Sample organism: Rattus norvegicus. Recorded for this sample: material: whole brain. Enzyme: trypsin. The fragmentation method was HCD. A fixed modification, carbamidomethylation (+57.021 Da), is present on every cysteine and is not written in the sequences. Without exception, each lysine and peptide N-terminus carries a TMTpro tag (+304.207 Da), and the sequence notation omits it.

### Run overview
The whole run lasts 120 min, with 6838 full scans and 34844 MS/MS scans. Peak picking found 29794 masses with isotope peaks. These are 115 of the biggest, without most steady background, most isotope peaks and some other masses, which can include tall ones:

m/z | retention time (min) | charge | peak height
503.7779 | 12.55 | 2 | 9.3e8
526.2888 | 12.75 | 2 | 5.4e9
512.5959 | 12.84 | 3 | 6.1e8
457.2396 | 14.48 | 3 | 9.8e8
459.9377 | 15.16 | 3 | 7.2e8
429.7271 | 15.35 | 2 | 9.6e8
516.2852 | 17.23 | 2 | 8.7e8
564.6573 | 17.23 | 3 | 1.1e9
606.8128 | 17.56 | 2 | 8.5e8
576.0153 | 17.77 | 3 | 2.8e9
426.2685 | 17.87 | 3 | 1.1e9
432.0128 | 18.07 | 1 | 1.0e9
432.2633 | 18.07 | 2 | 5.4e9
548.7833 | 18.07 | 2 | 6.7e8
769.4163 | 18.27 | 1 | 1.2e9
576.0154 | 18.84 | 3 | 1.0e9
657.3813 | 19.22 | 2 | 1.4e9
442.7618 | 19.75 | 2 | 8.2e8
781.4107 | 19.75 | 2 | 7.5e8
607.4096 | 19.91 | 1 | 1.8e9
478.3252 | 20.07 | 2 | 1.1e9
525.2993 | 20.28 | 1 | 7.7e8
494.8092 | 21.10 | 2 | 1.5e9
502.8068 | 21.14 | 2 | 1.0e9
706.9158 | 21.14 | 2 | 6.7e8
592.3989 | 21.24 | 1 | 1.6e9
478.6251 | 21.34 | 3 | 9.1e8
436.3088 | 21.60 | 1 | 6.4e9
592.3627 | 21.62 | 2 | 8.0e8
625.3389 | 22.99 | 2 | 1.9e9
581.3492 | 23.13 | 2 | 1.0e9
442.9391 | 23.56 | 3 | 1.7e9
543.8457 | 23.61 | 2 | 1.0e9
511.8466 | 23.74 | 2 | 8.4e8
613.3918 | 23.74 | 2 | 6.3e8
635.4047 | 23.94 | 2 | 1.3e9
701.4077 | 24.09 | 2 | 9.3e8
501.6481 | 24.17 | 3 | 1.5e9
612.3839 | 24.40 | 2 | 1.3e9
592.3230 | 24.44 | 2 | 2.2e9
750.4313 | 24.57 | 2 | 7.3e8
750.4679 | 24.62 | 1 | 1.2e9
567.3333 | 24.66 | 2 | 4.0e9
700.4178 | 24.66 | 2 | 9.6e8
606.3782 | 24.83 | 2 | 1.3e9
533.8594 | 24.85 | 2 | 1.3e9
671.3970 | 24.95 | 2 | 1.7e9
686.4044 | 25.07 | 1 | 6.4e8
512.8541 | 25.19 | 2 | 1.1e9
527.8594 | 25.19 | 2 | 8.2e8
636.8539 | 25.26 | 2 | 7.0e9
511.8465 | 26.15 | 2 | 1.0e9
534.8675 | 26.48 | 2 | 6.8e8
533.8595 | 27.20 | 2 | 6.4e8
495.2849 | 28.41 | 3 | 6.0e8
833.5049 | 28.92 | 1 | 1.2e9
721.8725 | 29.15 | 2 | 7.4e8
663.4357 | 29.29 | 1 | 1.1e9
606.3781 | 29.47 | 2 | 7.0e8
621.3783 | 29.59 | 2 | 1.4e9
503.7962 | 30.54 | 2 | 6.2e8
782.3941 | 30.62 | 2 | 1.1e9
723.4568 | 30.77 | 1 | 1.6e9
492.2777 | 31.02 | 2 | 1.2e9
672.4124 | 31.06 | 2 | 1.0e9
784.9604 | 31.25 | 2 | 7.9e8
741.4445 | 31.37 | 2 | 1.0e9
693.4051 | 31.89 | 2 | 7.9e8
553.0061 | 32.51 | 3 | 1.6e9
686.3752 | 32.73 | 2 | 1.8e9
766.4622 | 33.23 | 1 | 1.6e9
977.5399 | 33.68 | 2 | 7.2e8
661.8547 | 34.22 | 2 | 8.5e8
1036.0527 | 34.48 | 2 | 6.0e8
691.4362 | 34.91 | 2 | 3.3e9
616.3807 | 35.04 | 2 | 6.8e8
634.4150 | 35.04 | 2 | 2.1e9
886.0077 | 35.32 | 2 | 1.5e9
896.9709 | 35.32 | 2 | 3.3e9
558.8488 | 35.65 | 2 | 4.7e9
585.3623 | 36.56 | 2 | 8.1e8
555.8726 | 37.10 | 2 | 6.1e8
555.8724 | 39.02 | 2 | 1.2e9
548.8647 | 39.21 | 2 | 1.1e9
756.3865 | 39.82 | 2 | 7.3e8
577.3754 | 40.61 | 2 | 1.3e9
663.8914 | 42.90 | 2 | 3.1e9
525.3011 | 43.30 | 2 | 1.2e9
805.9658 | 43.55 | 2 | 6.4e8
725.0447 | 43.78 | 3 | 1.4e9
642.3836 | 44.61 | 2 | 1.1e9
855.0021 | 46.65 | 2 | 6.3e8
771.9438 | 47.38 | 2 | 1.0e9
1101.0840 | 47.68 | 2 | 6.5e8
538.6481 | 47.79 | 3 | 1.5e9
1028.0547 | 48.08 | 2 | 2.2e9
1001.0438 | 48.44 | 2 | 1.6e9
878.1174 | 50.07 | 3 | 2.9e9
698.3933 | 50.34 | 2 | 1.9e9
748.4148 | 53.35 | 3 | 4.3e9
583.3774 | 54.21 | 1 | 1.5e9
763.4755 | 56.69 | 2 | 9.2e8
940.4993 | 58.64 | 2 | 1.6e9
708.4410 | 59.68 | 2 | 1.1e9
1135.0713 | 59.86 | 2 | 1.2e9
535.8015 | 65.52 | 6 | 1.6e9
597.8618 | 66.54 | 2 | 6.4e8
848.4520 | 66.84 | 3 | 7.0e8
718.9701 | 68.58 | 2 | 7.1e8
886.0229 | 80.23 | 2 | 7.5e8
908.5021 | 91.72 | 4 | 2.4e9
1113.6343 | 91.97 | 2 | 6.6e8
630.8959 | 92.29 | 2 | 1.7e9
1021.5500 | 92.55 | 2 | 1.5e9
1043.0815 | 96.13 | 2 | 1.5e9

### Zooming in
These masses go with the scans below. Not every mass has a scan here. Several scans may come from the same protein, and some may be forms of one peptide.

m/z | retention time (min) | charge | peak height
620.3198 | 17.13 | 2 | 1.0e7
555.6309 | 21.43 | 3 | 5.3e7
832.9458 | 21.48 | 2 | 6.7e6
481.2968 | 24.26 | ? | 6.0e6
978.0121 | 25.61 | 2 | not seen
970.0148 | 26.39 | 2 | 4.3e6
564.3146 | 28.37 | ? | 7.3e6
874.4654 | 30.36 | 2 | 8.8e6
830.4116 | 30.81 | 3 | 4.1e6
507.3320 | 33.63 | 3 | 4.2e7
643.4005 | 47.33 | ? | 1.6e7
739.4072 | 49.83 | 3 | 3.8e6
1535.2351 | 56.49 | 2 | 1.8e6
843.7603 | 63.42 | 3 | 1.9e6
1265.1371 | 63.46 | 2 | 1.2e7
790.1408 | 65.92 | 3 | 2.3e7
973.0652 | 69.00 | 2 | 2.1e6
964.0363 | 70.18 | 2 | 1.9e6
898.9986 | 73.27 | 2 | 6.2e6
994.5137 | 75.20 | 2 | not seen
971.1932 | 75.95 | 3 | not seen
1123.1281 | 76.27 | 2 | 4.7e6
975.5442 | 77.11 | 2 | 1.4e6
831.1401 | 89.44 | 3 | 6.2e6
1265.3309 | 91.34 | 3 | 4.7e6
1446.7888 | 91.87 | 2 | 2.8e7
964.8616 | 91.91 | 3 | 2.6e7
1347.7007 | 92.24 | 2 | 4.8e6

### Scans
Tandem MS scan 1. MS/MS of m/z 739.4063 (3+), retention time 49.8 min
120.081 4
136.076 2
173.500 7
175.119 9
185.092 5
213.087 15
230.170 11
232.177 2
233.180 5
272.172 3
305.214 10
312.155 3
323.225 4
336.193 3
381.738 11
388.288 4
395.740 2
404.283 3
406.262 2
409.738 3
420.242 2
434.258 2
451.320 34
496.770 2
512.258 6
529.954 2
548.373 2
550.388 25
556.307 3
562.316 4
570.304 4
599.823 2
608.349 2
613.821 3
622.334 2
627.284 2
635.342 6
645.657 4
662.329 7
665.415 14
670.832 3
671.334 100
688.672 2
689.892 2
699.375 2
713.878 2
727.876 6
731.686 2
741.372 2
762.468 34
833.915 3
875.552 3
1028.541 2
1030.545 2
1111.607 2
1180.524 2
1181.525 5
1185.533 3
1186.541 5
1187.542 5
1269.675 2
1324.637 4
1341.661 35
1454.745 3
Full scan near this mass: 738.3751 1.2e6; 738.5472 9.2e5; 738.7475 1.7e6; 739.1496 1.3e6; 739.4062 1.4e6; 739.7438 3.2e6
Hits:
1. VREESSFSDIPDVK (prob. 99%)
Annotated peaks:
| m/z | ion |
|---|---|
| 451.32 | y(1)+ |
| 550.39 | y(2)+ |
| 665.42 | y(3)+ |
| 762.47 | y(4)+ |
| 381.74 | y(4)++ |
| 875.55 | y(5)+ |
| 404.28 | b(1)+ |
| 409.74 | b(4)++ |
| 496.77 | b(6)++ |
| 570.30 | b(7)++ |
| 613.82 | b(8)++ |
| 1341.66 | b(9)+ |
| 671.33 | b(9)++ |
| 1454.75 | b(10)+ |
| 727.88 | b(10)++ |
| 833.92 | b(12)++ |
| 1324.64 | b(9)-NH3+ |
| 662.33 | b(9)-H2O++ |
| 185.09 | int(PD-CO) |
| 213.09 | int(PD) |
| 312.16 | int(PDV) |
| 120.08 | F immonium |
| 305.21 | whole tag |

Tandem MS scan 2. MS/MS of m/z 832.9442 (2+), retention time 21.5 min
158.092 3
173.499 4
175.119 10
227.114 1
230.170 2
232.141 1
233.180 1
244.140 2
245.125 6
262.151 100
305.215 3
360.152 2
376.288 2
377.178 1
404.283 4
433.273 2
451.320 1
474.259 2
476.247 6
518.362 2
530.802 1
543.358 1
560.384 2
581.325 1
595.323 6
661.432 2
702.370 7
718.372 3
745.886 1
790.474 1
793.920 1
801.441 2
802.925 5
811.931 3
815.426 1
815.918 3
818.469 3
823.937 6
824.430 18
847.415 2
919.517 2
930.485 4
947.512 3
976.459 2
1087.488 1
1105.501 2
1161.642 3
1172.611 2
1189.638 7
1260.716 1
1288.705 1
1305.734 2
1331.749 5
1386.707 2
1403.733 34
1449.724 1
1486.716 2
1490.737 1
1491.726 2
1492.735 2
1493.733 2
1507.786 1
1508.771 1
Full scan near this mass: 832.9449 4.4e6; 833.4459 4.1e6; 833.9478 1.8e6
Hits:
1. VREEEIEVDSR (prob. 99%)
Annotated peaks:
| m/z | ion |
|---|---|
| 175.12 | y(1)+ |
| 262.15 | y(2)+ |
| 377.18 | y(3)+ |
| 476.25 | y(4)+ |
| 718.37 | y(6)+ |
| 847.42 | y(7)+ |
| 976.46 | y(8)+ |
| 1105.50 | y(9)+ |
| 404.28 | b(1)+ |
| 560.38 | b(2)+ |
| 818.47 | b(4)+ |
| 947.51 | b(5)+ |
| 474.26 | b(5)++ |
| 530.80 | b(6)++ |
| 1189.64 | b(7)+ |
| 595.32 | b(7)++ |
| 1288.71 | b(8)+ |
| 1403.73 | b(9)+ |
| 702.37 | b(9)++ |
| 745.89 | b(10)++ |
| 158.09 | y(1)-NH3+ |
| 244.14 | y(2)-H2O+ |
| 245.13 | y(2)-NH3+ |
| 360.15 | y(3)-NH3+ |
| 1087.49 | y(9)-H2O+ |
| 543.36 | b(2)-NH3+ |
| 801.44 | b(4)-NH3+ |
| 930.49 | b(5)-NH3+ |
| 1172.61 | b(7)-NH3+ |
| 1386.71 | b(9)-NH3+ |
| 376.29 | a(1)+ |
| 661.43 | a(3)+ |
| 790.47 | a(4)+ |
| 919.52 | a(5)+ |
| 1161.64 | a(7)+ |
| 1260.72 | a(8)+ |
| 823.94 | prec-H2O++ |
| 824.43 | prec-NH3++ |
| 305.22 | whole tag |

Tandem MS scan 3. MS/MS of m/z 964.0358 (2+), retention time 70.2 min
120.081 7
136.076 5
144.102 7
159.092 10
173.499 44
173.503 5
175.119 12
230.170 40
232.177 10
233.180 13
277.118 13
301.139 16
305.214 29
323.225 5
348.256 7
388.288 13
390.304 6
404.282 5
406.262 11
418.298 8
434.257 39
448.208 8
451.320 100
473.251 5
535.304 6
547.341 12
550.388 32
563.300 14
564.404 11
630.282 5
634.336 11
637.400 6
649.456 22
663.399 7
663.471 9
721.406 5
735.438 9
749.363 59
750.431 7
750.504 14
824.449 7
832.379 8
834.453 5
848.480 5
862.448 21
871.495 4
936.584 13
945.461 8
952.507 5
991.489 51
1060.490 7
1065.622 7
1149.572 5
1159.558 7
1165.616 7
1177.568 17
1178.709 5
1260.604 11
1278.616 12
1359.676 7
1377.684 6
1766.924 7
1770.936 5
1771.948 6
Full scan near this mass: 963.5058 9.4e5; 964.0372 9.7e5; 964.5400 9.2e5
Hits:
1. EEADLEWTVVK (prob. 99%)
Annotated peaks:
| m/z | ion |
|---|---|
| 451.32 | y(1)+ |
| 550.39 | y(2)+ |
| 649.46 | y(3)+ |
| 750.50 | y(4)+ |
| 936.58 | y(5)+ |
| 1065.62 | y(6)+ |
| 1178.71 | y(7)+ |
| 434.26 | b(1)+ |
| 563.30 | b(2)+ |
| 634.34 | b(3)+ |
| 749.36 | b(4)+ |
| 862.45 | b(5)+ |
| 991.49 | b(6)+ |
| 1177.57 | b(7)+ |
| 1278.62 | b(8)+ |
| 1377.68 | b(9)+ |
| 1159.56 | b(7)-H2O+ |
| 1260.60 | b(8)-H2O+ |
| 1359.68 | b(9)-H2O+ |
| 406.26 | a(1)+ |
| 535.30 | a(2)+ |
| 834.45 | a(5)+ |
| 1149.57 | a(7)+ |
| 159.09 | W immonium |
| 305.21 | whole tag |

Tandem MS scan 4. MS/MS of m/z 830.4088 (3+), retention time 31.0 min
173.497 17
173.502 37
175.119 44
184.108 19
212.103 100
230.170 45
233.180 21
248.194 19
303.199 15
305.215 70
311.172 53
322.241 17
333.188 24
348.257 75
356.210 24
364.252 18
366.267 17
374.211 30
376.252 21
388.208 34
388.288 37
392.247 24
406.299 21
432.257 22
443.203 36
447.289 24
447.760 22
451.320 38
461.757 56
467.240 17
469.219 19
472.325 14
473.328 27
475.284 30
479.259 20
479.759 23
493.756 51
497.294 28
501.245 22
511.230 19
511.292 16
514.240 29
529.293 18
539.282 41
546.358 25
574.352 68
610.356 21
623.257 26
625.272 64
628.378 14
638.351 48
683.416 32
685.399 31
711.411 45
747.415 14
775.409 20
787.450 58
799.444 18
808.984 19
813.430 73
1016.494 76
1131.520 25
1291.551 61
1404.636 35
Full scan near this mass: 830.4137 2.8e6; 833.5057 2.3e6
Hits:
1. SM(ox)VHPNVICDGCNGPVVGTR (prob. 99%)
Annotated peaks:
| m/z | ion |
|---|---|
| 175.12 | y(1)+ |
| 333.19 | y(3)+ |
| 432.26 | y(4)+ |
| 628.38 | y(6)+ |
| 685.40 | y(7)+ |
| 799.44 | y(8)+ |
| 1016.49 | y(10)+ |
| 1131.52 | y(11)+ |
| 1291.55 | y(12)+ |
| 1404.64 | y(13)+ |
| 392.25 | b(1)+ |
| 539.28 | b(2)+ |
| 638.35 | b(3)+ |
| 775.41 | b(4)+ |
| 388.21 | b(4)++ |
| 493.76 | b(6)++ |
| 475.28 | b(2)-CH4SO+ |
| 574.35 | b(3)-CH4SO+ |
| 711.41 | b(4)-CH4SO+ |
| 364.25 | a(1)+ |
| 511.29 | a(2)+ |
| 610.36 | a(3)+ |
| 747.42 | a(4)+ |
| 311.17 | int(PNV) |
| 305.22 | whole tag |

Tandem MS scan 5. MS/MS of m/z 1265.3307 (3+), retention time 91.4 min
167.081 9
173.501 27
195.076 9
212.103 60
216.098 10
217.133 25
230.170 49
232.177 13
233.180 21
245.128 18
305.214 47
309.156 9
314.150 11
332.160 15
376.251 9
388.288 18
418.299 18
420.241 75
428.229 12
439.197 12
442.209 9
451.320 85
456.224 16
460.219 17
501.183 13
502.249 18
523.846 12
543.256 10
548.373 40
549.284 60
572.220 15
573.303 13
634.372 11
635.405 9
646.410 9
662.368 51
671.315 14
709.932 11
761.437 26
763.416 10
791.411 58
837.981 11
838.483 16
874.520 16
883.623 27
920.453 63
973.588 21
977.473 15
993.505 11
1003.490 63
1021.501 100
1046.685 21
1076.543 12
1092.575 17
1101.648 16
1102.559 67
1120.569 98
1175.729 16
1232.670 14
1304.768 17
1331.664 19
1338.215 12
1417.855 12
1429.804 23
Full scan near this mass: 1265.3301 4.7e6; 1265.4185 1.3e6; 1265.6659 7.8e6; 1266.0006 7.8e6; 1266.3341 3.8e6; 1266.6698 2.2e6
Hits:
1. DELEETVPNPFSQLTDQELEEYKK (prob. 99%)
Annotated peaks:
| m/z | ion |
|---|---|
| 451.32 | y(1)+ |
| 883.62 | y(2)+ |
| 1046.69 | y(3)+ |
| 523.85 | y(3)++ |
| 1175.73 | y(4)+ |
| 1304.77 | y(5)+ |
| 1417.86 | y(6)+ |
| 837.98 | y(8)++ |
| 420.24 | b(1)+ |
| 549.28 | b(2)+ |
| 662.37 | b(3)+ |
| 791.41 | b(4)+ |
| 920.45 | b(5)+ |
| 1021.50 | b(6)+ |
| 1120.57 | b(7)+ |
| 1331.66 | b(9)+ |
| 1003.49 | b(6)-H2O+ |
| 1102.56 | b(7)-H2O+ |
| 634.37 | a(3)+ |
| 763.42 | a(4)+ |
| 993.51 | a(6)+ |
| 1092.58 | a(7)+ |
| 212.10 | int(PN) |
| 216.10 | int(SQ) |
| 217.13 | int(PF-CO) |
| 245.13 | int(PF) |
| 309.16 | int(PNP) |
| 314.15 | int(PFS-H2O) |
| 332.16 | int(PFS) |
| 456.22 | int(PNPF) |
| 460.22 | int(PFSQ) |
| 543.26 | int(PNPFS) |
| 573.30 | int(PFSQL) |
| 671.32 | int(PNPFSQ) |
| 305.21 | whole tag |
| 838.48 | y(8)++ iso1 |

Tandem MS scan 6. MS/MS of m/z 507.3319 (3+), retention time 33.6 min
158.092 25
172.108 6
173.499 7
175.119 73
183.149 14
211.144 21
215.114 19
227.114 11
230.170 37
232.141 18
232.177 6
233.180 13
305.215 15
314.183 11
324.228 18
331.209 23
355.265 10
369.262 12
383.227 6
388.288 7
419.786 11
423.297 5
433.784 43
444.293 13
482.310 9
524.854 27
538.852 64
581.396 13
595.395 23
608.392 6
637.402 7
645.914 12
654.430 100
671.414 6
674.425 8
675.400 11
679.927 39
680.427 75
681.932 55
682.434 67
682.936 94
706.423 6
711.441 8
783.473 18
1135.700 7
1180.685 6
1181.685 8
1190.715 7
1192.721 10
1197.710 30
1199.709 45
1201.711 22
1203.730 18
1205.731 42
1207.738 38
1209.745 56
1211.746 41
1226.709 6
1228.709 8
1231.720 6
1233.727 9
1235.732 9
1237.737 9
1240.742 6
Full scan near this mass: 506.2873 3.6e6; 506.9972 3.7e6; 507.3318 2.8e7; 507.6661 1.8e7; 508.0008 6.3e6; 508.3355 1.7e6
Hits:
1. KEPLIVGR (prob. 99%)
Annotated peaks:
| m/z | ion |
|---|---|
| 175.12 | y(1)+ |
| 232.14 | y(2)+ |
| 331.21 | y(3)+ |
| 444.29 | y(4)+ |
| 654.43 | y(6)+ |
| 783.47 | y(7)+ |
| 369.26 | b(1)++ |
| 433.78 | b(2)++ |
| 482.31 | b(3)++ |
| 538.85 | b(4)++ |
| 595.40 | b(5)++ |
| 158.09 | y(1)-NH3+ |
| 215.11 | y(2)-NH3+ |
| 314.18 | y(3)-NH3+ |
| 637.40 | y(6)-NH3+ |
| 324.23 | int(PLI) |
| 423.30 | int(PLIV) |
| 305.22 | whole tag |

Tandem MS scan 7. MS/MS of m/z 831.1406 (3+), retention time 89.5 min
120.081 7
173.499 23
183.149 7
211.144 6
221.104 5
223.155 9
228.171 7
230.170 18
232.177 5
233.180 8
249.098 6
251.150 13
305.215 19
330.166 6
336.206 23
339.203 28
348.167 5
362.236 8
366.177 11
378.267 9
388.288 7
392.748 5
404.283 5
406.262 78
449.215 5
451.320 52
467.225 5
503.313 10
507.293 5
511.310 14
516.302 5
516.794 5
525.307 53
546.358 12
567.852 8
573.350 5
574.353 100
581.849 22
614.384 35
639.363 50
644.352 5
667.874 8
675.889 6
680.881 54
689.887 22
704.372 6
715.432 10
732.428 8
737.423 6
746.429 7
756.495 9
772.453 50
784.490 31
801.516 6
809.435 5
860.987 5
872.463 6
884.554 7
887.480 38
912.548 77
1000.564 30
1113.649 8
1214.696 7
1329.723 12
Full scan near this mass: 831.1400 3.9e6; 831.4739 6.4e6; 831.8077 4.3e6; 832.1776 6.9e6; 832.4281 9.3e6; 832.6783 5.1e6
Hits:
1. TPAPLQHLDTLLDGTYK (prob. 99%)
Annotated peaks:
| m/z | ion |
|---|---|
| 451.32 | y(1)+ |
| 614.38 | y(2)+ |
| 715.43 | y(3)+ |
| 772.45 | y(4)+ |
| 887.48 | y(5)+ |
| 1000.56 | y(6)+ |
| 1113.65 | y(7)+ |
| 1214.70 | y(8)+ |
| 1329.72 | y(9)+ |
| 406.26 | b(1)+ |
| 503.31 | b(2)+ |
| 574.35 | b(3)+ |
| 784.49 | b(5)+ |
| 912.55 | b(6)+ |
| 525.31 | b(7)++ |
| 581.85 | b(8)++ |
| 639.36 | b(9)++ |
| 689.89 | b(10)++ |
| 746.43 | b(11)++ |
| 516.30 | b(7)-H2O++ |
| 516.79 | b(7)-NH3++ |
| 680.88 | b(10)-H2O++ |
| 737.42 | b(11)-H2O++ |
| 378.27 | a(1)+ |
| 546.36 | a(3)+ |
| 756.50 | a(5)+ |
| 884.55 | a(6)+ |
| 183.15 | int(PL-CO) |
| 211.14 | int(PL) |
| 223.16 | int(HL-CO) |
| 251.15 | int(HL) |
| 330.17 | int(LDT) |
| 339.20 | int(PLQ) |
| 366.18 | int(HLD) |
| 467.23 | int(HLDT) |
| 507.29 | int(PAPLQ) |
| 644.35 | int(PAPLQH) |
| 704.37 | int(PLQHLD) |
| 305.22 | whole tag |

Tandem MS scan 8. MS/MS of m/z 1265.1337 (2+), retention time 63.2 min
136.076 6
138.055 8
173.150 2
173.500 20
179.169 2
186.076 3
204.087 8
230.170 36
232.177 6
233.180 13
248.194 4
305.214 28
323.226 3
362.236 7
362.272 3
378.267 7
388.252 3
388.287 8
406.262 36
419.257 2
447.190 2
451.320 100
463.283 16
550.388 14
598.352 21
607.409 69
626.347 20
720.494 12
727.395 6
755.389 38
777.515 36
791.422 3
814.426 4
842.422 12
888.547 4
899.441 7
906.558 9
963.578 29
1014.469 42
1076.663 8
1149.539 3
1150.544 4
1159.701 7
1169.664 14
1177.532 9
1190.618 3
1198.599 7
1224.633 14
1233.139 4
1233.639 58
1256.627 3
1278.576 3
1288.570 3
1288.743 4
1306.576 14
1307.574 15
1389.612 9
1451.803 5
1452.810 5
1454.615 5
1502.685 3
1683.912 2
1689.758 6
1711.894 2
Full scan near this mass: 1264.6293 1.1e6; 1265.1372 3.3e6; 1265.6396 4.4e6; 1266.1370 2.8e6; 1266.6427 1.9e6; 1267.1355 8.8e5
Hits:
1. TGYESGDYEM(ox)LGEGLGVK (prob. 99%)
Annotated peaks:
| m/z | ion |
|---|---|
| 451.32 | y(1)+ |
| 550.39 | y(2)+ |
| 607.41 | y(3)+ |
| 720.49 | y(4)+ |
| 777.52 | y(5)+ |
| 906.56 | y(6)+ |
| 963.58 | y(7)+ |
| 1076.66 | y(8)+ |
| 406.26 | b(1)+ |
| 463.28 | b(2)+ |
| 626.35 | b(3)+ |
| 755.39 | b(4)+ |
| 842.42 | b(5)+ |
| 899.44 | b(6)+ |
| 1014.47 | b(7)+ |
| 1177.53 | b(8)+ |
| 1306.58 | b(9)+ |
| 888.55 | y(6)-H2O+ |
| 1159.70 | y(9)-CH4SO+ |
| 1288.74 | y(10)-CH4SO+ |
| 1451.80 | y(11)-CH4SO+ |
| 1288.57 | b(9)-H2O+ |
| 1389.61 | b(10)-CH4SO+ |
| 378.27 | a(1)+ |
| 598.35 | a(3)+ |
| 727.40 | a(4)+ |
| 814.43 | a(5)+ |
| 1149.54 | a(8)+ |
| 1278.58 | a(9)+ |
| 1233.14 | prec-CH4SO++ |
| 1256.63 | prec-NH3++ |
| 447.19 | int(EM(ox)LG) |
| 136.08 | Y immonium |
| 305.21 | whole tag |
| 1150.54 | a(8)+ iso1 |
| 1307.57 | b(9)+ iso1 |
| 1452.81 | y(11)-CH4SO+ iso1 |

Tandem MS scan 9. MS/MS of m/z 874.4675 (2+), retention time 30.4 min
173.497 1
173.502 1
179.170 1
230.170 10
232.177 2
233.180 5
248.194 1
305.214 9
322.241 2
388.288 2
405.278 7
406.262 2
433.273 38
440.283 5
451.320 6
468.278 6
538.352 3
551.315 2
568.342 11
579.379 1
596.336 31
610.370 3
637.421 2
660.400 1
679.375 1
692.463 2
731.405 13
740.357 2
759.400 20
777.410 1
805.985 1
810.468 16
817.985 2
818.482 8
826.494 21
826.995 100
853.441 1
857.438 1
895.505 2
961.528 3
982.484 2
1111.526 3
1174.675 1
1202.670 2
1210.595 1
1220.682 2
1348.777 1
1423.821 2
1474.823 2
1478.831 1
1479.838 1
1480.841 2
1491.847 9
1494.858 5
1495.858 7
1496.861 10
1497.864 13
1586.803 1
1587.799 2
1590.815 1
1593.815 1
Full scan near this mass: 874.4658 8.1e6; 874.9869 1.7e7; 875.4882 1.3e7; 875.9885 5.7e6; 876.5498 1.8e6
Hits:
1. TSSCIEEVSK (prob. 90%)
Annotated peaks:
| m/z | ion |
|---|---|
| 451.32 | y(1)+ |
| 538.35 | y(2)+ |
| 637.42 | y(3)+ |
| 895.51 | y(5)+ |
| 406.26 | b(1)+ |
| 740.36 | b(4)+ |
| 853.44 | b(5)+ |
| 982.48 | b(6)+ |
| 1111.53 | b(7)+ |
| 1210.60 | b(8)+ |
| 305.21 | whole tag |

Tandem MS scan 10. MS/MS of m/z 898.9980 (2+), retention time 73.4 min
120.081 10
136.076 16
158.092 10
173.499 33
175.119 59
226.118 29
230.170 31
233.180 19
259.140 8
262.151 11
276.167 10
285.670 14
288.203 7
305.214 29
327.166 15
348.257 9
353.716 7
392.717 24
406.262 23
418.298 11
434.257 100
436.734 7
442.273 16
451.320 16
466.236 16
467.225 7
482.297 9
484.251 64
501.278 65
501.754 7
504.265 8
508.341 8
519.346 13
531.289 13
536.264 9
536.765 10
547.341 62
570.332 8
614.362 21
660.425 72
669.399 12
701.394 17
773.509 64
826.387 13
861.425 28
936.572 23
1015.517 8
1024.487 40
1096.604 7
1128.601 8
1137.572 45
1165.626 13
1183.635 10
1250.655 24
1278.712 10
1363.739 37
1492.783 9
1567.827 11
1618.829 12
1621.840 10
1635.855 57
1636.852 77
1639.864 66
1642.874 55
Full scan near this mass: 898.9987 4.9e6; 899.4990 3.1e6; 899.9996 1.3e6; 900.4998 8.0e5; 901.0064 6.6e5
Hits:
1. ELLLYCSLPQTR (prob. 99%)
Annotated peaks:
| m/z | ion |
|---|---|
| 175.12 | y(1)+ |
| 276.17 | y(2)+ |
| 501.28 | y(4)+ |
| 614.36 | y(5)+ |
| 701.39 | y(6)+ |
| 861.43 | y(7)+ |
| 1024.49 | y(8)+ |
| 1137.57 | y(9)+ |
| 1250.66 | y(10)+ |
| 1363.74 | y(11)+ |
| 434.26 | b(1)+ |
| 547.34 | b(2)+ |
| 660.43 | b(3)+ |
| 773.51 | b(4)+ |
| 936.57 | b(5)+ |
| 1096.60 | b(6)+ |
| 1183.64 | b(7)+ |
| 158.09 | y(1)-NH3+ |
| 259.14 | y(2)-NH3+ |
| 484.25 | y(4)-NH3+ |
| 1165.63 | b(7)-H2O+ |
| 1278.71 | b(8)-H2O+ |
| 406.26 | a(1)+ |
| 519.35 | a(2)+ |
| 226.12 | int(PQ) |
| 327.17 | int(PQT) |
| 136.08 | Y immonium |
| 305.21 | whole tag |
Probable second peptide in the scan: HQVDM(ox)ASYQDAIQQLDNELR, charge 3, m/z 898.78; its peaks: y(2)+ 288.20, y(4)+ 531.29, b(2)+ 570.33, b(3)+ 669.40, y(8)+ 1015.52, y(9)+ 1128.60

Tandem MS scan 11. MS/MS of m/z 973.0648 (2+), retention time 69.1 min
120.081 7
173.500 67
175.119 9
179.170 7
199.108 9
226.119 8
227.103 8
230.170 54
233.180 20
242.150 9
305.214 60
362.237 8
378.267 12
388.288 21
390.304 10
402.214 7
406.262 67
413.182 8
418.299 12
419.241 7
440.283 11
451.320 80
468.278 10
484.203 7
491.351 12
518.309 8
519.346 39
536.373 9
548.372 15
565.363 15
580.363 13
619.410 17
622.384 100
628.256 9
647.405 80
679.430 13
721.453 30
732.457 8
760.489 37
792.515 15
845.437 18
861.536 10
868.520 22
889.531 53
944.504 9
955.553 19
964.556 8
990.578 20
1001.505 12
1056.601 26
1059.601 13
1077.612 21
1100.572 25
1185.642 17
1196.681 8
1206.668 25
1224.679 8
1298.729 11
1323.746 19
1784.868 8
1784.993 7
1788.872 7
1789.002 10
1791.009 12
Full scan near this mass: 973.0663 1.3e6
Hits:
1. TLQLETSFVGNK (prob. 99%)
Annotated peaks:
| m/z | ion |
|---|---|
| 451.32 | y(1)+ |
| 565.36 | y(2)+ |
| 622.38 | y(3)+ |
| 721.45 | y(4)+ |
| 868.52 | y(5)+ |
| 955.55 | y(6)+ |
| 1056.60 | y(7)+ |
| 1185.64 | y(8)+ |
| 1298.73 | y(9)+ |
| 406.26 | b(1)+ |
| 519.35 | b(2)+ |
| 647.41 | b(3)+ |
| 760.49 | b(4)+ |
| 889.53 | b(5)+ |
| 990.58 | b(6)+ |
| 1077.61 | b(7)+ |
| 1224.68 | b(8)+ |
| 1323.75 | b(9)+ |
| 1059.60 | b(7)-H2O+ |
| 1206.67 | b(8)-H2O+ |
| 378.27 | a(1)+ |
| 491.35 | a(2)+ |
| 619.41 | a(3)+ |
| 861.54 | a(5)+ |
| 1196.68 | a(8)+ |
| 964.56 | prec-NH3++ |
| 242.15 | int(LQ) |
| 120.08 | F immonium |
| 305.21 | whole tag |

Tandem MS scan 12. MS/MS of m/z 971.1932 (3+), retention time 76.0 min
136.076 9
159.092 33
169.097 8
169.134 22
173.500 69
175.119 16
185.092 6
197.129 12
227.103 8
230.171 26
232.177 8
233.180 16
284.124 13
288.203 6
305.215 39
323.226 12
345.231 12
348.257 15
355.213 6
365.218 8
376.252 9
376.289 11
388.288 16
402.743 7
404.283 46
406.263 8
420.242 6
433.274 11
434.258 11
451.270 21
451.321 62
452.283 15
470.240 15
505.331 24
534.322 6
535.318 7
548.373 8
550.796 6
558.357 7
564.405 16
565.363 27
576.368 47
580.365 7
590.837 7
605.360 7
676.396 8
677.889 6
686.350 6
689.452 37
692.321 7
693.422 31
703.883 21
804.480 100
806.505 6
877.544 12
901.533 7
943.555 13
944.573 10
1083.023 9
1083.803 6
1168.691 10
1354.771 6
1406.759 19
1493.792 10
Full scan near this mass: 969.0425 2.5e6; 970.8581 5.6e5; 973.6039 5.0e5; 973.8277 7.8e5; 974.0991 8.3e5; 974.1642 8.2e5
Hits:
1. VTAIDPAPVWSPEGYM(ox)ALQNK (prob. 99%)
Annotated peaks:
| m/z | ion |
|---|---|
| 451.32 | y(1)+ |
| 565.36 | y(2)+ |
| 693.42 | y(3)+ |
| 806.51 | y(4)+ |
| 877.54 | y(5)+ |
| 404.28 | b(1)+ |
| 505.33 | b(2)+ |
| 576.37 | b(3)+ |
| 689.45 | b(4)+ |
| 804.48 | b(5)+ |
| 901.53 | b(6)+ |
| 1168.69 | b(9)+ |
| 1354.77 | b(10)+ |
| 676.40 | y(3)-NH3+ |
| 1406.76 | y(10)-CH4SO+ |
| 1493.79 | y(11)-CH4SO+ |
| 558.36 | b(3)-H2O+ |
| 376.29 | a(1)+ |
| 548.37 | a(3)+ |
| 169.10 | int(PA) |
| 169.13 | int(PV-CO) |
| 185.09 | int(SP) |
| 197.13 | int(PV) |
| 227.10 | int(PE) |
| 284.12 | int(DPA) |
| 365.22 | int(PAPV) |
| 470.24 | int(PVWS) |
| 136.08 | Y immonium |
| 159.09 | W immonium |
| 305.22 | whole tag |

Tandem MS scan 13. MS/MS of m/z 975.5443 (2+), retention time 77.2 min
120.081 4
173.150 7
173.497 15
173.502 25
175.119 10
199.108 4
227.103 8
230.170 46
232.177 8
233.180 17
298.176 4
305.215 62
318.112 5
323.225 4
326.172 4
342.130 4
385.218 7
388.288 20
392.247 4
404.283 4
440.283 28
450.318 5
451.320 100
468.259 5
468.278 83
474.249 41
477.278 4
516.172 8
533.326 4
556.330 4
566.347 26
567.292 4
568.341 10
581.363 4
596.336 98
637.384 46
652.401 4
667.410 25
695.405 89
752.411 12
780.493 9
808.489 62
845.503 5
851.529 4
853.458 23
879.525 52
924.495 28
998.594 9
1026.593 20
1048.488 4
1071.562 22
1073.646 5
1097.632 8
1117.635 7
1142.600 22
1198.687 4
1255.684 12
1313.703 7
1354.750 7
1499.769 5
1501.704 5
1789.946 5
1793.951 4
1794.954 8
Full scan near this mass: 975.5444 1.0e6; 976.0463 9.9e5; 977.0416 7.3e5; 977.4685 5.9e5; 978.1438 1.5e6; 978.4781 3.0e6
Hits:
1. YQVLAFATDADK (prob. 99%)
Annotated peaks:
| m/z | ion |
|---|---|
| 451.32 | y(1)+ |
| 566.35 | y(2)+ |
| 637.38 | y(3)+ |
| 752.41 | y(4)+ |
| 853.46 | y(5)+ |
| 924.50 | y(6)+ |
| 1071.56 | y(7)+ |
| 1142.60 | y(8)+ |
| 1255.68 | y(9)+ |
| 1354.75 | y(10)+ |
| 468.28 | b(1)+ |
| 596.34 | b(2)+ |
| 695.41 | b(3)+ |
| 808.49 | b(4)+ |
| 879.53 | b(5)+ |
| 1026.59 | b(6)+ |
| 1097.63 | b(7)+ |
| 1198.69 | b(8)+ |
| 1313.70 | b(9)+ |
| 1499.77 | b(11)+ |
| 440.28 | a(1)+ |
| 568.34 | a(2)+ |
| 667.41 | a(3)+ |
| 780.49 | a(4)+ |
| 851.53 | a(5)+ |
| 998.59 | a(6)+ |
| 120.08 | F immonium |
| 305.22 | whole tag |

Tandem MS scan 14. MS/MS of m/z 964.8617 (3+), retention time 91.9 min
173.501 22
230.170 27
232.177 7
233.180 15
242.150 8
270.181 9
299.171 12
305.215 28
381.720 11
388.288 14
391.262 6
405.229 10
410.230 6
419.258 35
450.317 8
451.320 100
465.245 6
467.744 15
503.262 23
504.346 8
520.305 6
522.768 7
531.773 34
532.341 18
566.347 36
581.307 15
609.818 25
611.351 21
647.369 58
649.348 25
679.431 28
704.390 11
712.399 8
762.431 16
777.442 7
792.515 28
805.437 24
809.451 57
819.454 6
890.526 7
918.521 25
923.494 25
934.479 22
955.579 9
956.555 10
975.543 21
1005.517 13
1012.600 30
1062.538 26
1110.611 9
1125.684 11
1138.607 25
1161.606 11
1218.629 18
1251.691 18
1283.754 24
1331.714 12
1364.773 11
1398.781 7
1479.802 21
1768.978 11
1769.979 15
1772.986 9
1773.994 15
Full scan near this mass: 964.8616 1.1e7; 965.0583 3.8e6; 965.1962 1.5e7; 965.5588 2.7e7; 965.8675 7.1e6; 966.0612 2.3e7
Hits:
1. TNELGDAGVGLVLQGLQNPTCK (prob. 99%)
Annotated peaks:
| m/z | ion |
|---|---|
| 451.32 | y(1)+ |
| 611.35 | y(2)+ |
| 712.40 | y(3)+ |
| 809.45 | y(4)+ |
| 405.23 | y(4)++ |
| 923.49 | y(5)+ |
| 520.31 | b(2)+ |
| 649.35 | b(3)+ |
| 762.43 | b(4)+ |
| 819.45 | b(5)+ |
| 934.48 | b(6)+ |
| 1005.52 | b(7)+ |
| 1062.54 | b(8)+ |
| 1161.61 | b(9)+ |
| 1218.63 | b(10)+ |
| 1331.71 | b(11)+ |
| 270.18 | int(VGL) |
| 299.17 | int(LQG) |
| 305.22 | whole tag |

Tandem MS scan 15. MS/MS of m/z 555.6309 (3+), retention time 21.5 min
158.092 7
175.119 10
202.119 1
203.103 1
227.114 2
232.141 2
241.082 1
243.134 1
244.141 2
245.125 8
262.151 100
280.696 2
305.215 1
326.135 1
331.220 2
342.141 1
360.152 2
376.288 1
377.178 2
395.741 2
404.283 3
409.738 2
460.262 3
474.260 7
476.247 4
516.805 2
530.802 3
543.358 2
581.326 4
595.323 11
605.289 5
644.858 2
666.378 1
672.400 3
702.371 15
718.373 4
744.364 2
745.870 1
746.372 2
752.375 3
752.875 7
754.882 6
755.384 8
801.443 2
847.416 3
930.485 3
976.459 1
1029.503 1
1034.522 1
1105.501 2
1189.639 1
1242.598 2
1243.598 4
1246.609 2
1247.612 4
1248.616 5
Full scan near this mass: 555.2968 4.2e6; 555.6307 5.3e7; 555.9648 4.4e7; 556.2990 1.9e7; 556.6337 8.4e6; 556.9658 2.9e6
The same neutral mass as scan 2, in a different charge state and at about the same time. Shared peaks include scan 2's y(1)+, y(2)+, y(3)+, y(4)+, y(6)+, y(7)+, y(8)+ and y(9)+.
Hits:
1. VREEEIEVDSR (prob. 99%)
Annotated peaks:
| m/z | ion |
|---|---|
| 175.12 | y(1)+ |
| 262.15 | y(2)+ |
| 377.18 | y(3)+ |
| 476.25 | y(4)+ |
| 605.29 | y(5)+ |
| 718.37 | y(6)+ |
| 847.42 | y(7)+ |
| 976.46 | y(8)+ |
| 1105.50 | y(9)+ |
| 404.28 | b(1)+ |
| 280.70 | b(2)++ |
| 409.74 | b(4)++ |
| 474.26 | b(5)++ |
| 530.80 | b(6)++ |
| 1189.64 | b(7)+ |
| 595.32 | b(7)++ |
| 644.86 | b(8)++ |
| 702.37 | b(9)++ |
| 158.09 | y(1)-NH3+ |
| 244.14 | y(2)-H2O+ |
| 245.13 | y(2)-NH3+ |
| 360.15 | y(3)-NH3+ |
| 1243.60 | y(10)-H2O+ |
| 543.36 | b(2)-NH3+ |
| 672.40 | b(3)-NH3+ |
| 801.44 | b(4)-NH3+ |
| 930.49 | b(5)-NH3+ |
| 376.29 | a(1)+ |
| 243.13 | int(EI) |
| 305.22 | whole tag |

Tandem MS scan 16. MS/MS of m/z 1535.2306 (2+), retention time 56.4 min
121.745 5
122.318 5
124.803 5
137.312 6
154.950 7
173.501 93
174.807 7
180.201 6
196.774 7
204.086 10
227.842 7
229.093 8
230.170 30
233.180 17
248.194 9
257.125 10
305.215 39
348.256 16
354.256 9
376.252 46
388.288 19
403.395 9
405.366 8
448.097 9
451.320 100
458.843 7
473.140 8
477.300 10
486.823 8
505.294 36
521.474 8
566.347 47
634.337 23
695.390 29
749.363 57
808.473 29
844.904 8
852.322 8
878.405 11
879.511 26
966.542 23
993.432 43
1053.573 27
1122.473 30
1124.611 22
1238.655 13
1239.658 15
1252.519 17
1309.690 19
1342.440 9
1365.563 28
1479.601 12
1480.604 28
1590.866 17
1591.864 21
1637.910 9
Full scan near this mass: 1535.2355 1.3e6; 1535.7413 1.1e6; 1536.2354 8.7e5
Hits:
1. AEEDEDEENNPALANASSALEDK (prob. 99%)
Annotated peaks:
| m/z | ion |
|---|---|
| 451.32 | y(1)+ |
| 566.35 | y(2)+ |
| 695.39 | y(3)+ |
| 808.47 | y(4)+ |
| 879.51 | y(5)+ |
| 966.54 | y(6)+ |
| 1053.57 | y(7)+ |
| 1124.61 | y(8)+ |
| 1238.66 | y(9)+ |
| 1309.69 | y(10)+ |
| 1590.87 | y(13)+ |
| 376.25 | b(1)+ |
| 505.29 | b(2)+ |
| 634.34 | b(3)+ |
| 749.36 | b(4)+ |
| 878.41 | b(5)+ |
| 993.43 | b(6)+ |
| 1122.47 | b(7)+ |
| 1365.56 | b(9)+ |
| 1479.60 | b(10)+ |
| 348.26 | a(1)+ |
| 477.30 | a(2)+ |
| 229.09 | int(NN) |
| 257.13 | int(ANA) |
| 305.22 | whole tag |
| 1239.66 | y(9)+ iso1 |
| 1591.86 | y(13)+ iso1 |

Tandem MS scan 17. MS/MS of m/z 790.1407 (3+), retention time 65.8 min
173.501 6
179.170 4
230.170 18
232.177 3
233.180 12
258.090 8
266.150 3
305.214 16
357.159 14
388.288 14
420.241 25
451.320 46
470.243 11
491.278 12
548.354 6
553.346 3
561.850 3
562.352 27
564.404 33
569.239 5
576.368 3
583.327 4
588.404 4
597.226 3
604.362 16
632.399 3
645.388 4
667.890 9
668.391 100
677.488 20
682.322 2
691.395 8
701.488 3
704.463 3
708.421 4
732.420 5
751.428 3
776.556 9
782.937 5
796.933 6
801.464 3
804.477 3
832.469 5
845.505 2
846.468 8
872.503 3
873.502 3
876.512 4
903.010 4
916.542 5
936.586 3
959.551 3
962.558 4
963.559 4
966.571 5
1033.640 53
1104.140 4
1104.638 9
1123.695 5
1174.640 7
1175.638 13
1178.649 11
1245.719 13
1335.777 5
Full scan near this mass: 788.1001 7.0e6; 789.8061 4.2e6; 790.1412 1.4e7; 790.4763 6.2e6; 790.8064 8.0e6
Hits:
1. DALSKPDPCVILK (prob. 99%)
Annotated peaks:
| m/z | ion |
|---|---|
| 451.32 | y(1)+ |
| 564.40 | y(2)+ |
| 677.49 | y(3)+ |
| 776.56 | y(4)+ |
| 936.59 | y(5)+ |
| 1033.64 | y(6)+ |
| 1245.72 | y(8)+ |
| 420.24 | b(1)+ |
| 491.28 | b(2)+ |
| 604.36 | b(3)+ |
| 691.40 | b(4)+ |
| 1123.70 | b(5)+ |
| 562.35 | b(5)++ |
| 1335.78 | b(7)+ |
| 668.39 | b(7)++ |
| 796.93 | b(9)++ |
| 846.47 | b(10)++ |
| 903.01 | b(11)++ |
| 959.55 | b(12)++ |
| 966.57 | y(12)-NH3++ |
| 553.35 | b(5)-H2O++ |
| 576.37 | a(3)+ |
| 258.09 | int(PC) |
| 357.16 | int(PCV) |
| 470.24 | int(PCVI) |
| 569.24 | int(PDPCV) |
| 583.33 | int(PCVIL) |
| 645.39 | int(KPD) |
| 682.32 | int(PDPCVI) |
| 704.46 | int(ALSK) |
| 732.42 | int(SKPD) |
| 305.21 | whole tag |

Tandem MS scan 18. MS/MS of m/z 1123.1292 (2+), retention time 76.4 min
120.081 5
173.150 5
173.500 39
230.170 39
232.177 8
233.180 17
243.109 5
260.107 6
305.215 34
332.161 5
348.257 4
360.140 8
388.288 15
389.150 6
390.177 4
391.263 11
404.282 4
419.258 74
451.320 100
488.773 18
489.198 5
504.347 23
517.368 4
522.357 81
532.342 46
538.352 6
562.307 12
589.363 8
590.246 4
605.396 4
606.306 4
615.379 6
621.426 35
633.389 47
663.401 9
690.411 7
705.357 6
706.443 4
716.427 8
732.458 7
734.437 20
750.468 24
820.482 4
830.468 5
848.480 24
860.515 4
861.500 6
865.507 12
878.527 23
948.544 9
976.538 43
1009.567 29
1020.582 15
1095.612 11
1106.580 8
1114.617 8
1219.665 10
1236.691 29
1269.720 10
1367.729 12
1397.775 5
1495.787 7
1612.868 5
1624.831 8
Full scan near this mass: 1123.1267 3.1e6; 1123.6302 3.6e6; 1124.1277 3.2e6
Hits:
1. NLTTNQFLMQEVAK (prob. 99%)
Annotated peaks:
| m/z | ion |
|---|---|
| 451.32 | y(1)+ |
| 522.36 | y(2)+ |
| 621.43 | y(3)+ |
| 750.47 | y(4)+ |
| 878.53 | y(5)+ |
| 1009.57 | y(6)+ |
| 1269.72 | y(8)+ |
| 1397.78 | y(9)+ |
| 1612.87 | y(11)+ |
| 419.26 | b(1)+ |
| 532.34 | b(2)+ |
| 633.39 | b(3)+ |
| 734.44 | b(4)+ |
| 848.48 | b(5)+ |
| 976.54 | b(6)+ |
| 1236.69 | b(8)+ |
| 1367.73 | b(9)+ |
| 1495.79 | b(10)+ |
| 1624.83 | b(11)+ |
| 732.46 | y(4)-H2O+ |
| 860.52 | y(5)-H2O+ |
| 861.50 | y(5)-NH3+ |
| 615.38 | b(3)-H2O+ |
| 716.43 | b(4)-H2O+ |
| 830.47 | b(5)-H2O+ |
| 1106.58 | b(7)-NH3+ |
| 1219.67 | b(8)-NH3+ |
| 391.26 | a(1)+ |
| 504.35 | a(2)+ |
| 605.40 | a(3)+ |
| 706.44 | a(4)+ |
| 820.48 | a(5)+ |
| 948.54 | a(6)+ |
| 1114.62 | prec-NH3++ |
| 243.11 | int(NQ) |
| 260.11 | int(MQ) |
| 389.15 | int(MQE) |
| 390.18 | int(NQF) |
| 120.08 | F immonium |
| 305.22 | whole tag |

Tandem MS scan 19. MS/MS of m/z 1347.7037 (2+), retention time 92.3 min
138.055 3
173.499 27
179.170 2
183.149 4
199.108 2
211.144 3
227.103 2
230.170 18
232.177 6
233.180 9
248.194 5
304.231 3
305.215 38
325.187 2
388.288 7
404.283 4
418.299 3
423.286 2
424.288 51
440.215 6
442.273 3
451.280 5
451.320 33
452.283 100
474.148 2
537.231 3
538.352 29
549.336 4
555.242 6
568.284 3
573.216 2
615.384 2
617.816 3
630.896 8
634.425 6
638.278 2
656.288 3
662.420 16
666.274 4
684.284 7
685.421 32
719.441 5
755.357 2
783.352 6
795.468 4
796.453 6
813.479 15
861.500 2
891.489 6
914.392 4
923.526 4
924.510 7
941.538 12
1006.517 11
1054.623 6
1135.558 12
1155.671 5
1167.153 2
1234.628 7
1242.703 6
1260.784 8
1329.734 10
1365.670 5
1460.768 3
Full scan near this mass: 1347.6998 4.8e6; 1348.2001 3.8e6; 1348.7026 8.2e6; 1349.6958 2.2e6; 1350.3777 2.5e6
Hits:
1. FPLGGDDEVMSSTLQQFSK (prob. 99%)
Annotated peaks:
| m/z | ion |
|---|---|
| 451.32 | y(1)+ |
| 538.35 | y(2)+ |
| 685.42 | y(3)+ |
| 813.48 | y(4)+ |
| 941.54 | y(5)+ |
| 1054.62 | y(6)+ |
| 1155.67 | y(7)+ |
| 1242.70 | y(8)+ |
| 1329.73 | y(9)+ |
| 1460.77 | y(10)+ |
| 452.28 | b(1)+ |
| 549.34 | b(2)+ |
| 662.42 | b(3)+ |
| 719.44 | b(4)+ |
| 891.49 | b(6)+ |
| 1006.52 | b(7)+ |
| 1135.56 | b(8)+ |
| 1234.63 | b(9)+ |
| 1365.67 | b(10)+ |
| 795.47 | y(4)-H2O+ |
| 796.45 | y(4)-NH3+ |
| 923.53 | y(5)-H2O+ |
| 924.51 | y(5)-NH3+ |
| 424.29 | a(1)+ |
| 634.43 | a(3)+ |
| 183.15 | int(PL-CO) |
| 211.14 | int(PL) |
| 325.19 | int(PLGG) |
| 440.22 | int(PLGGD) |
| 555.24 | int(PLGGDD) |
| 305.22 | whole tag |

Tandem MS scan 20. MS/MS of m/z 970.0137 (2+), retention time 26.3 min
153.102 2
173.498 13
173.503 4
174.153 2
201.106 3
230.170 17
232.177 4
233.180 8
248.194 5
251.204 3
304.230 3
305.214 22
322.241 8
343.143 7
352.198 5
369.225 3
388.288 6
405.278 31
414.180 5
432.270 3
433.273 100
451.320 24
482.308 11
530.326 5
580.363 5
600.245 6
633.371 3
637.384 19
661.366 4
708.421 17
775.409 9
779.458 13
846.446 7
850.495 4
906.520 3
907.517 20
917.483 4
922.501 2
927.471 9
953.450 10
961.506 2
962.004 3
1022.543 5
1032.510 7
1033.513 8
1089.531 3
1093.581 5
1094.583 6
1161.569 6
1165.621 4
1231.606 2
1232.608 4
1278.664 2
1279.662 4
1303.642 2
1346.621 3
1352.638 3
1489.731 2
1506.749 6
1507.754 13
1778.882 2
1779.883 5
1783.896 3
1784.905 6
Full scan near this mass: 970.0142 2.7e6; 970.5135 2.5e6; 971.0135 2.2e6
Hits:
1. QPMNAADGAAAGEK (prob. 99%)
Annotated peaks:
| m/z | ion |
|---|---|
| 451.32 | y(1)+ |
| 580.36 | y(2)+ |
| 637.38 | y(3)+ |
| 708.42 | y(4)+ |
| 779.46 | y(5)+ |
| 850.50 | y(6)+ |
| 907.52 | y(7)+ |
| 1022.54 | y(8)+ |
| 1093.58 | y(9)+ |
| 1278.66 | y(11)+ |
| 1506.75 | y(13)+ |
| 433.27 | b(1)+ |
| 530.33 | b(2)+ |
| 661.37 | b(3)+ |
| 775.41 | b(4)+ |
| 846.45 | b(5)+ |
| 917.48 | b(6)+ |
| 1032.51 | b(7)+ |
| 1089.53 | b(8)+ |
| 1231.61 | b(10)+ |
| 1489.73 | y(13)-NH3+ |
| 405.28 | a(1)+ |
| 633.37 | a(3)+ |
| 961.51 | prec-NH3++ |
| 343.14 | int(PMN) |
| 414.18 | int(PMNA) |
| 600.25 | int(PMNAAD) |
| 305.21 | whole tag |
| 962.00 | prec-NH3++ iso1 |
| 1033.51 | b(7)+ iso1 |
| 1094.58 | y(9)+ iso1 |

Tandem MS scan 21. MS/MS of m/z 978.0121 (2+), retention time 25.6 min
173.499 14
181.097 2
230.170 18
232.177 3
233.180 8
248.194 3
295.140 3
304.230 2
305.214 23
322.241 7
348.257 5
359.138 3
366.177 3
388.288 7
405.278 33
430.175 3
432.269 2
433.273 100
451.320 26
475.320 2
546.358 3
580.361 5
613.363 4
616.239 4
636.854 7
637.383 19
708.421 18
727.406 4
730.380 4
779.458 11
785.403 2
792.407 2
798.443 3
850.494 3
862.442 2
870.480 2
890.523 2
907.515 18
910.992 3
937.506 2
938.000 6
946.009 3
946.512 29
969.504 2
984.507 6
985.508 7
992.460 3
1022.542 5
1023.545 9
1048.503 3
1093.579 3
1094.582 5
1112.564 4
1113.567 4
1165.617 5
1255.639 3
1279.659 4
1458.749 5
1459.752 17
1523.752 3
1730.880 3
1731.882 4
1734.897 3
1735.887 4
Relative to scan 20, the neutral mass is about 16.00 Da heavier. The peaks in common include that scan's y(2)+, y(3)+, y(4)+, y(5)+, y(6)+, y(7)+, y(8)+ and y(9)+. Shifted by that mass: scan 20's b(5)+ to 862.44, b(7)+ to 1048.50.
Hits:
1. QPM(ox)NAADGAAAGEK (prob. 99%)
Annotated peaks:
| m/z | ion |
|---|---|
| 451.32 | y(1)+ |
| 580.36 | y(2)+ |
| 637.38 | y(3)+ |
| 708.42 | y(4)+ |
| 779.46 | y(5)+ |
| 850.49 | y(6)+ |
| 907.52 | y(7)+ |
| 1022.54 | y(8)+ |
| 1093.58 | y(9)+ |
| 433.27 | b(1)+ |
| 862.44 | b(5)+ |
| 1048.50 | b(7)+ |
| 1458.75 | y(13)-CH4SO+ |
| 613.36 | b(3)-CH4SO+ |
| 727.41 | b(4)-CH4SO+ |
| 798.44 | b(5)-CH4SO+ |
| 984.51 | b(7)-CH4SO+ |
| 1112.56 | b(9)-CH4SO+ |
| 405.28 | a(1)+ |
| 946.01 | prec-CH4SO++ |
| 969.50 | prec-NH3++ |
| 359.14 | int(PM(ox)N) |
| 430.18 | int(PM(ox)NA) |
| 616.24 | int(PM(ox)NAAD) |
| 305.21 | whole tag |
| 985.51 | b(7)-CH4SO+ iso1 |
| 1113.57 | b(9)-CH4SO+ iso1 |

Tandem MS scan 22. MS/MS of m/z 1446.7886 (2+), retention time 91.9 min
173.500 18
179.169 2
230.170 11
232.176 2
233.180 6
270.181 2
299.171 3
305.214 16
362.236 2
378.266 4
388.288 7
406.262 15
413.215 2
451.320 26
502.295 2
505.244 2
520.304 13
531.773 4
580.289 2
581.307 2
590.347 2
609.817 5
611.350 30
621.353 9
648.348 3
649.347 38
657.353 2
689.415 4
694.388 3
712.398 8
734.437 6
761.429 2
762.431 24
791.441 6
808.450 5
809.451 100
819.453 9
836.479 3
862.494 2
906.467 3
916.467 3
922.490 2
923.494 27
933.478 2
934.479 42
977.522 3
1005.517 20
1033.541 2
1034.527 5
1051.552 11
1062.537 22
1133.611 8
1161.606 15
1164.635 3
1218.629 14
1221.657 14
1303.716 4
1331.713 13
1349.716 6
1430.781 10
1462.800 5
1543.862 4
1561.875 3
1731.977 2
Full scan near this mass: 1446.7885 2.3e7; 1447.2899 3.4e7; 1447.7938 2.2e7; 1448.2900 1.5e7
Same neutral mass as scan 14, at another charge and at about the same time. Shared peaks include that scan's b(9)+, b(10)+, b(11)+, y(1)+, y(2)+, y(3)+, y(4)+ and y(5)+.
Hits:
1. TNELGDAGVGLVLQGLQNPTCK (prob. 99%)
Annotated peaks:
| m/z | ion |
|---|---|
| 451.32 | y(1)+ |
| 611.35 | y(2)+ |
| 712.40 | y(3)+ |
| 809.45 | y(4)+ |
| 923.49 | y(5)+ |
| 1051.55 | y(6)+ |
| 1164.64 | y(7)+ |
| 1221.66 | y(8)+ |
| 1349.72 | y(9)+ |
| 1462.80 | y(10)+ |
| 1561.88 | y(11)+ |
| 1731.98 | y(13)+ |
| 406.26 | b(1)+ |
| 520.30 | b(2)+ |
| 649.35 | b(3)+ |
| 762.43 | b(4)+ |
| 819.45 | b(5)+ |
| 934.48 | b(6)+ |
| 1005.52 | b(7)+ |
| 1062.54 | b(8)+ |
| 1161.61 | b(9)+ |
| 1218.63 | b(10)+ |
| 1331.71 | b(11)+ |
| 1430.78 | b(12)+ |
| 1543.86 | b(13)+ |
| 694.39 | y(3)-H2O+ |
| 791.44 | y(4)-H2O+ |
| 906.47 | y(5)-NH3+ |
| 1033.54 | y(6)-H2O+ |
| 1034.53 | y(6)-NH3+ |
| 502.30 | b(2)-H2O+ |
| 916.47 | b(6)-H2O+ |
| 378.27 | a(1)+ |
| 621.35 | a(3)+ |
| 734.44 | a(4)+ |
| 977.52 | a(7)+ |
| 1133.61 | a(9)+ |
| 1303.72 | a(11)+ |
| 270.18 | int(VGL) |
| 299.17 | int(LQG) |
| 413.22 | int(GLQN) |
| 305.21 | whole tag |

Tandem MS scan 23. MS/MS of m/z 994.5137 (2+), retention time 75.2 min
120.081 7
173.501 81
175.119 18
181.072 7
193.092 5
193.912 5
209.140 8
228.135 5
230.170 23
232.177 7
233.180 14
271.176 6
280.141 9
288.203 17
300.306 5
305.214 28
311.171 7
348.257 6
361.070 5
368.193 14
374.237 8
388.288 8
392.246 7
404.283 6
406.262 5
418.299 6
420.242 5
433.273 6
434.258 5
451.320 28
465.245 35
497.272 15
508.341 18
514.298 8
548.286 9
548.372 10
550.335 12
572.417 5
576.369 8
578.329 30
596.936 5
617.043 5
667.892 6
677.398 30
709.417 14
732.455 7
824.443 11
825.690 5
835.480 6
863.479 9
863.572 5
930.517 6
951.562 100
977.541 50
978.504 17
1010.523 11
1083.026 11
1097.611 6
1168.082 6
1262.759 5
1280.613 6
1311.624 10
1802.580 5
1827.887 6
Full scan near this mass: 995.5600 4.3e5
Hits:
1. CIVWDWDSNGK (prob. 99%)
Annotated peaks:
| m/z | ion |
|---|---|
| 451.32 | y(1)+ |
| 508.34 | y(2)+ |
| 709.42 | y(4)+ |
| 824.44 | y(5)+ |
| 1010.52 | y(6)+ |
| 1311.62 | y(8)+ |
| 465.25 | b(1)+ |
| 578.33 | b(2)+ |
| 677.40 | b(3)+ |
| 863.48 | b(4)+ |
| 978.50 | b(5)+ |
| 550.34 | a(2)+ |
| 835.48 | a(4)+ |
| 305.21 | whole tag |

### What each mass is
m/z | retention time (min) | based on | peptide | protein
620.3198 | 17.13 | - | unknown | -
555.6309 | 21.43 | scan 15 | VREEEIEVDSR | Nolc1
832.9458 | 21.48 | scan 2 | VREEEIEVDSR | Nolc1
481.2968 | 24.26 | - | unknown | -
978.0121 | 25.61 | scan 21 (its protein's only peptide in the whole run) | QPM(ox)NAADGAAAGEK | Slc3a2 (rests on one peptide)
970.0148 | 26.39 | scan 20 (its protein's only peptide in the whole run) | QPMNAADGAAAGEK | Slc3a2 (rests on one peptide)
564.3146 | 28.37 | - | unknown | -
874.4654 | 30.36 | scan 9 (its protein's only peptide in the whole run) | TSSCIEEVSK | Samhd1 (rests on one peptide)
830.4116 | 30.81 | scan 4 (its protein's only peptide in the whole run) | SM(ox)VHPNVICDGCNGPVVGTR | Sqstm1 (rests on one peptide)
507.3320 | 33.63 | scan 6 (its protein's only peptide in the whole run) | KEPLIVGR | Cars2 (rests on one peptide)
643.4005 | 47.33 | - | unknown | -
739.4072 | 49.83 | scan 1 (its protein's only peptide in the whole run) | VREESSFSDIPDVK | Lrrc8d (rests on one peptide)
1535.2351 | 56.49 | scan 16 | AEEDEDEENNPALANASSALEDK | Prrc2b
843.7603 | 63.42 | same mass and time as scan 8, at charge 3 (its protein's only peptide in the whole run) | TGYESGDYEM(ox)LGEGLGVK | Dctn2 (rests on one peptide)
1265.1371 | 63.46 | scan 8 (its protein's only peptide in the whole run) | TGYESGDYEM(ox)LGEGLGVK | Dctn2 (rests on one peptide)
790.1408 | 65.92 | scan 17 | DALSKPDPCVILK | Cpne4
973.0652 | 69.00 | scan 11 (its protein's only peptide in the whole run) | TLQLETSFVGNK | Rictor (rests on one peptide)
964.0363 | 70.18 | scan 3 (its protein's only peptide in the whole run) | EEADLEWTVVK | Irak1 (rests on one peptide)
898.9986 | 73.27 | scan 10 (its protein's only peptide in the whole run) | ELLLYCSLPQTR | Snta1 (rests on one peptide)
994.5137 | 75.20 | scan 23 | CIVWDWDSNGK | Cpne4
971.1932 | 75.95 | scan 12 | VTAIDPAPVWSPEGYM(ox)ALQNK | Prrc2b
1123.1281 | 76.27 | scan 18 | NLTTNQFLMQEVAK | Fam120c
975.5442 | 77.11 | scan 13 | YQVLAFATDADK | Bbs9
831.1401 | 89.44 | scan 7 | TPAPLQHLDTLLDGTYK | Bbs9
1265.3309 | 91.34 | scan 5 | DELEETVPNPFSQLTDQELEEYKK | Add2
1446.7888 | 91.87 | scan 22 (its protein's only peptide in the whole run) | TNELGDAGVGLVLQGLQNPTCK | Rnh1 (rests on one peptide)
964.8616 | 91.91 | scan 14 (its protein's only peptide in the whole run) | TNELGDAGVGLVLQGLQNPTCK | Rnh1 (rests on one peptide)
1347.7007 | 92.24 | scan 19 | FPLGGDDEVMSSTLQQFSK | Appl1

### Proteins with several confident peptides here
- Scans 7 and 13: 2 peptides of Bardet-Biedl syndrome 9 (Bbs9, A0A1B0GWY0). These scans cover residues 245-256 and 720-736 of its 918 residues.
- Scans 12 and 16: 2 peptides of Proline-rich coiled-coil 2B (Prrc2b, D3ZZ51). These scans cover residues 760-780 and 1008-1030 of its 2240 residues.
- Scans 17 and 23: 2 peptides of Copine 4 (Cpne4, A0ABK0LVU1). These scans cover residues 57-69 and 246-256 of its 575 residues.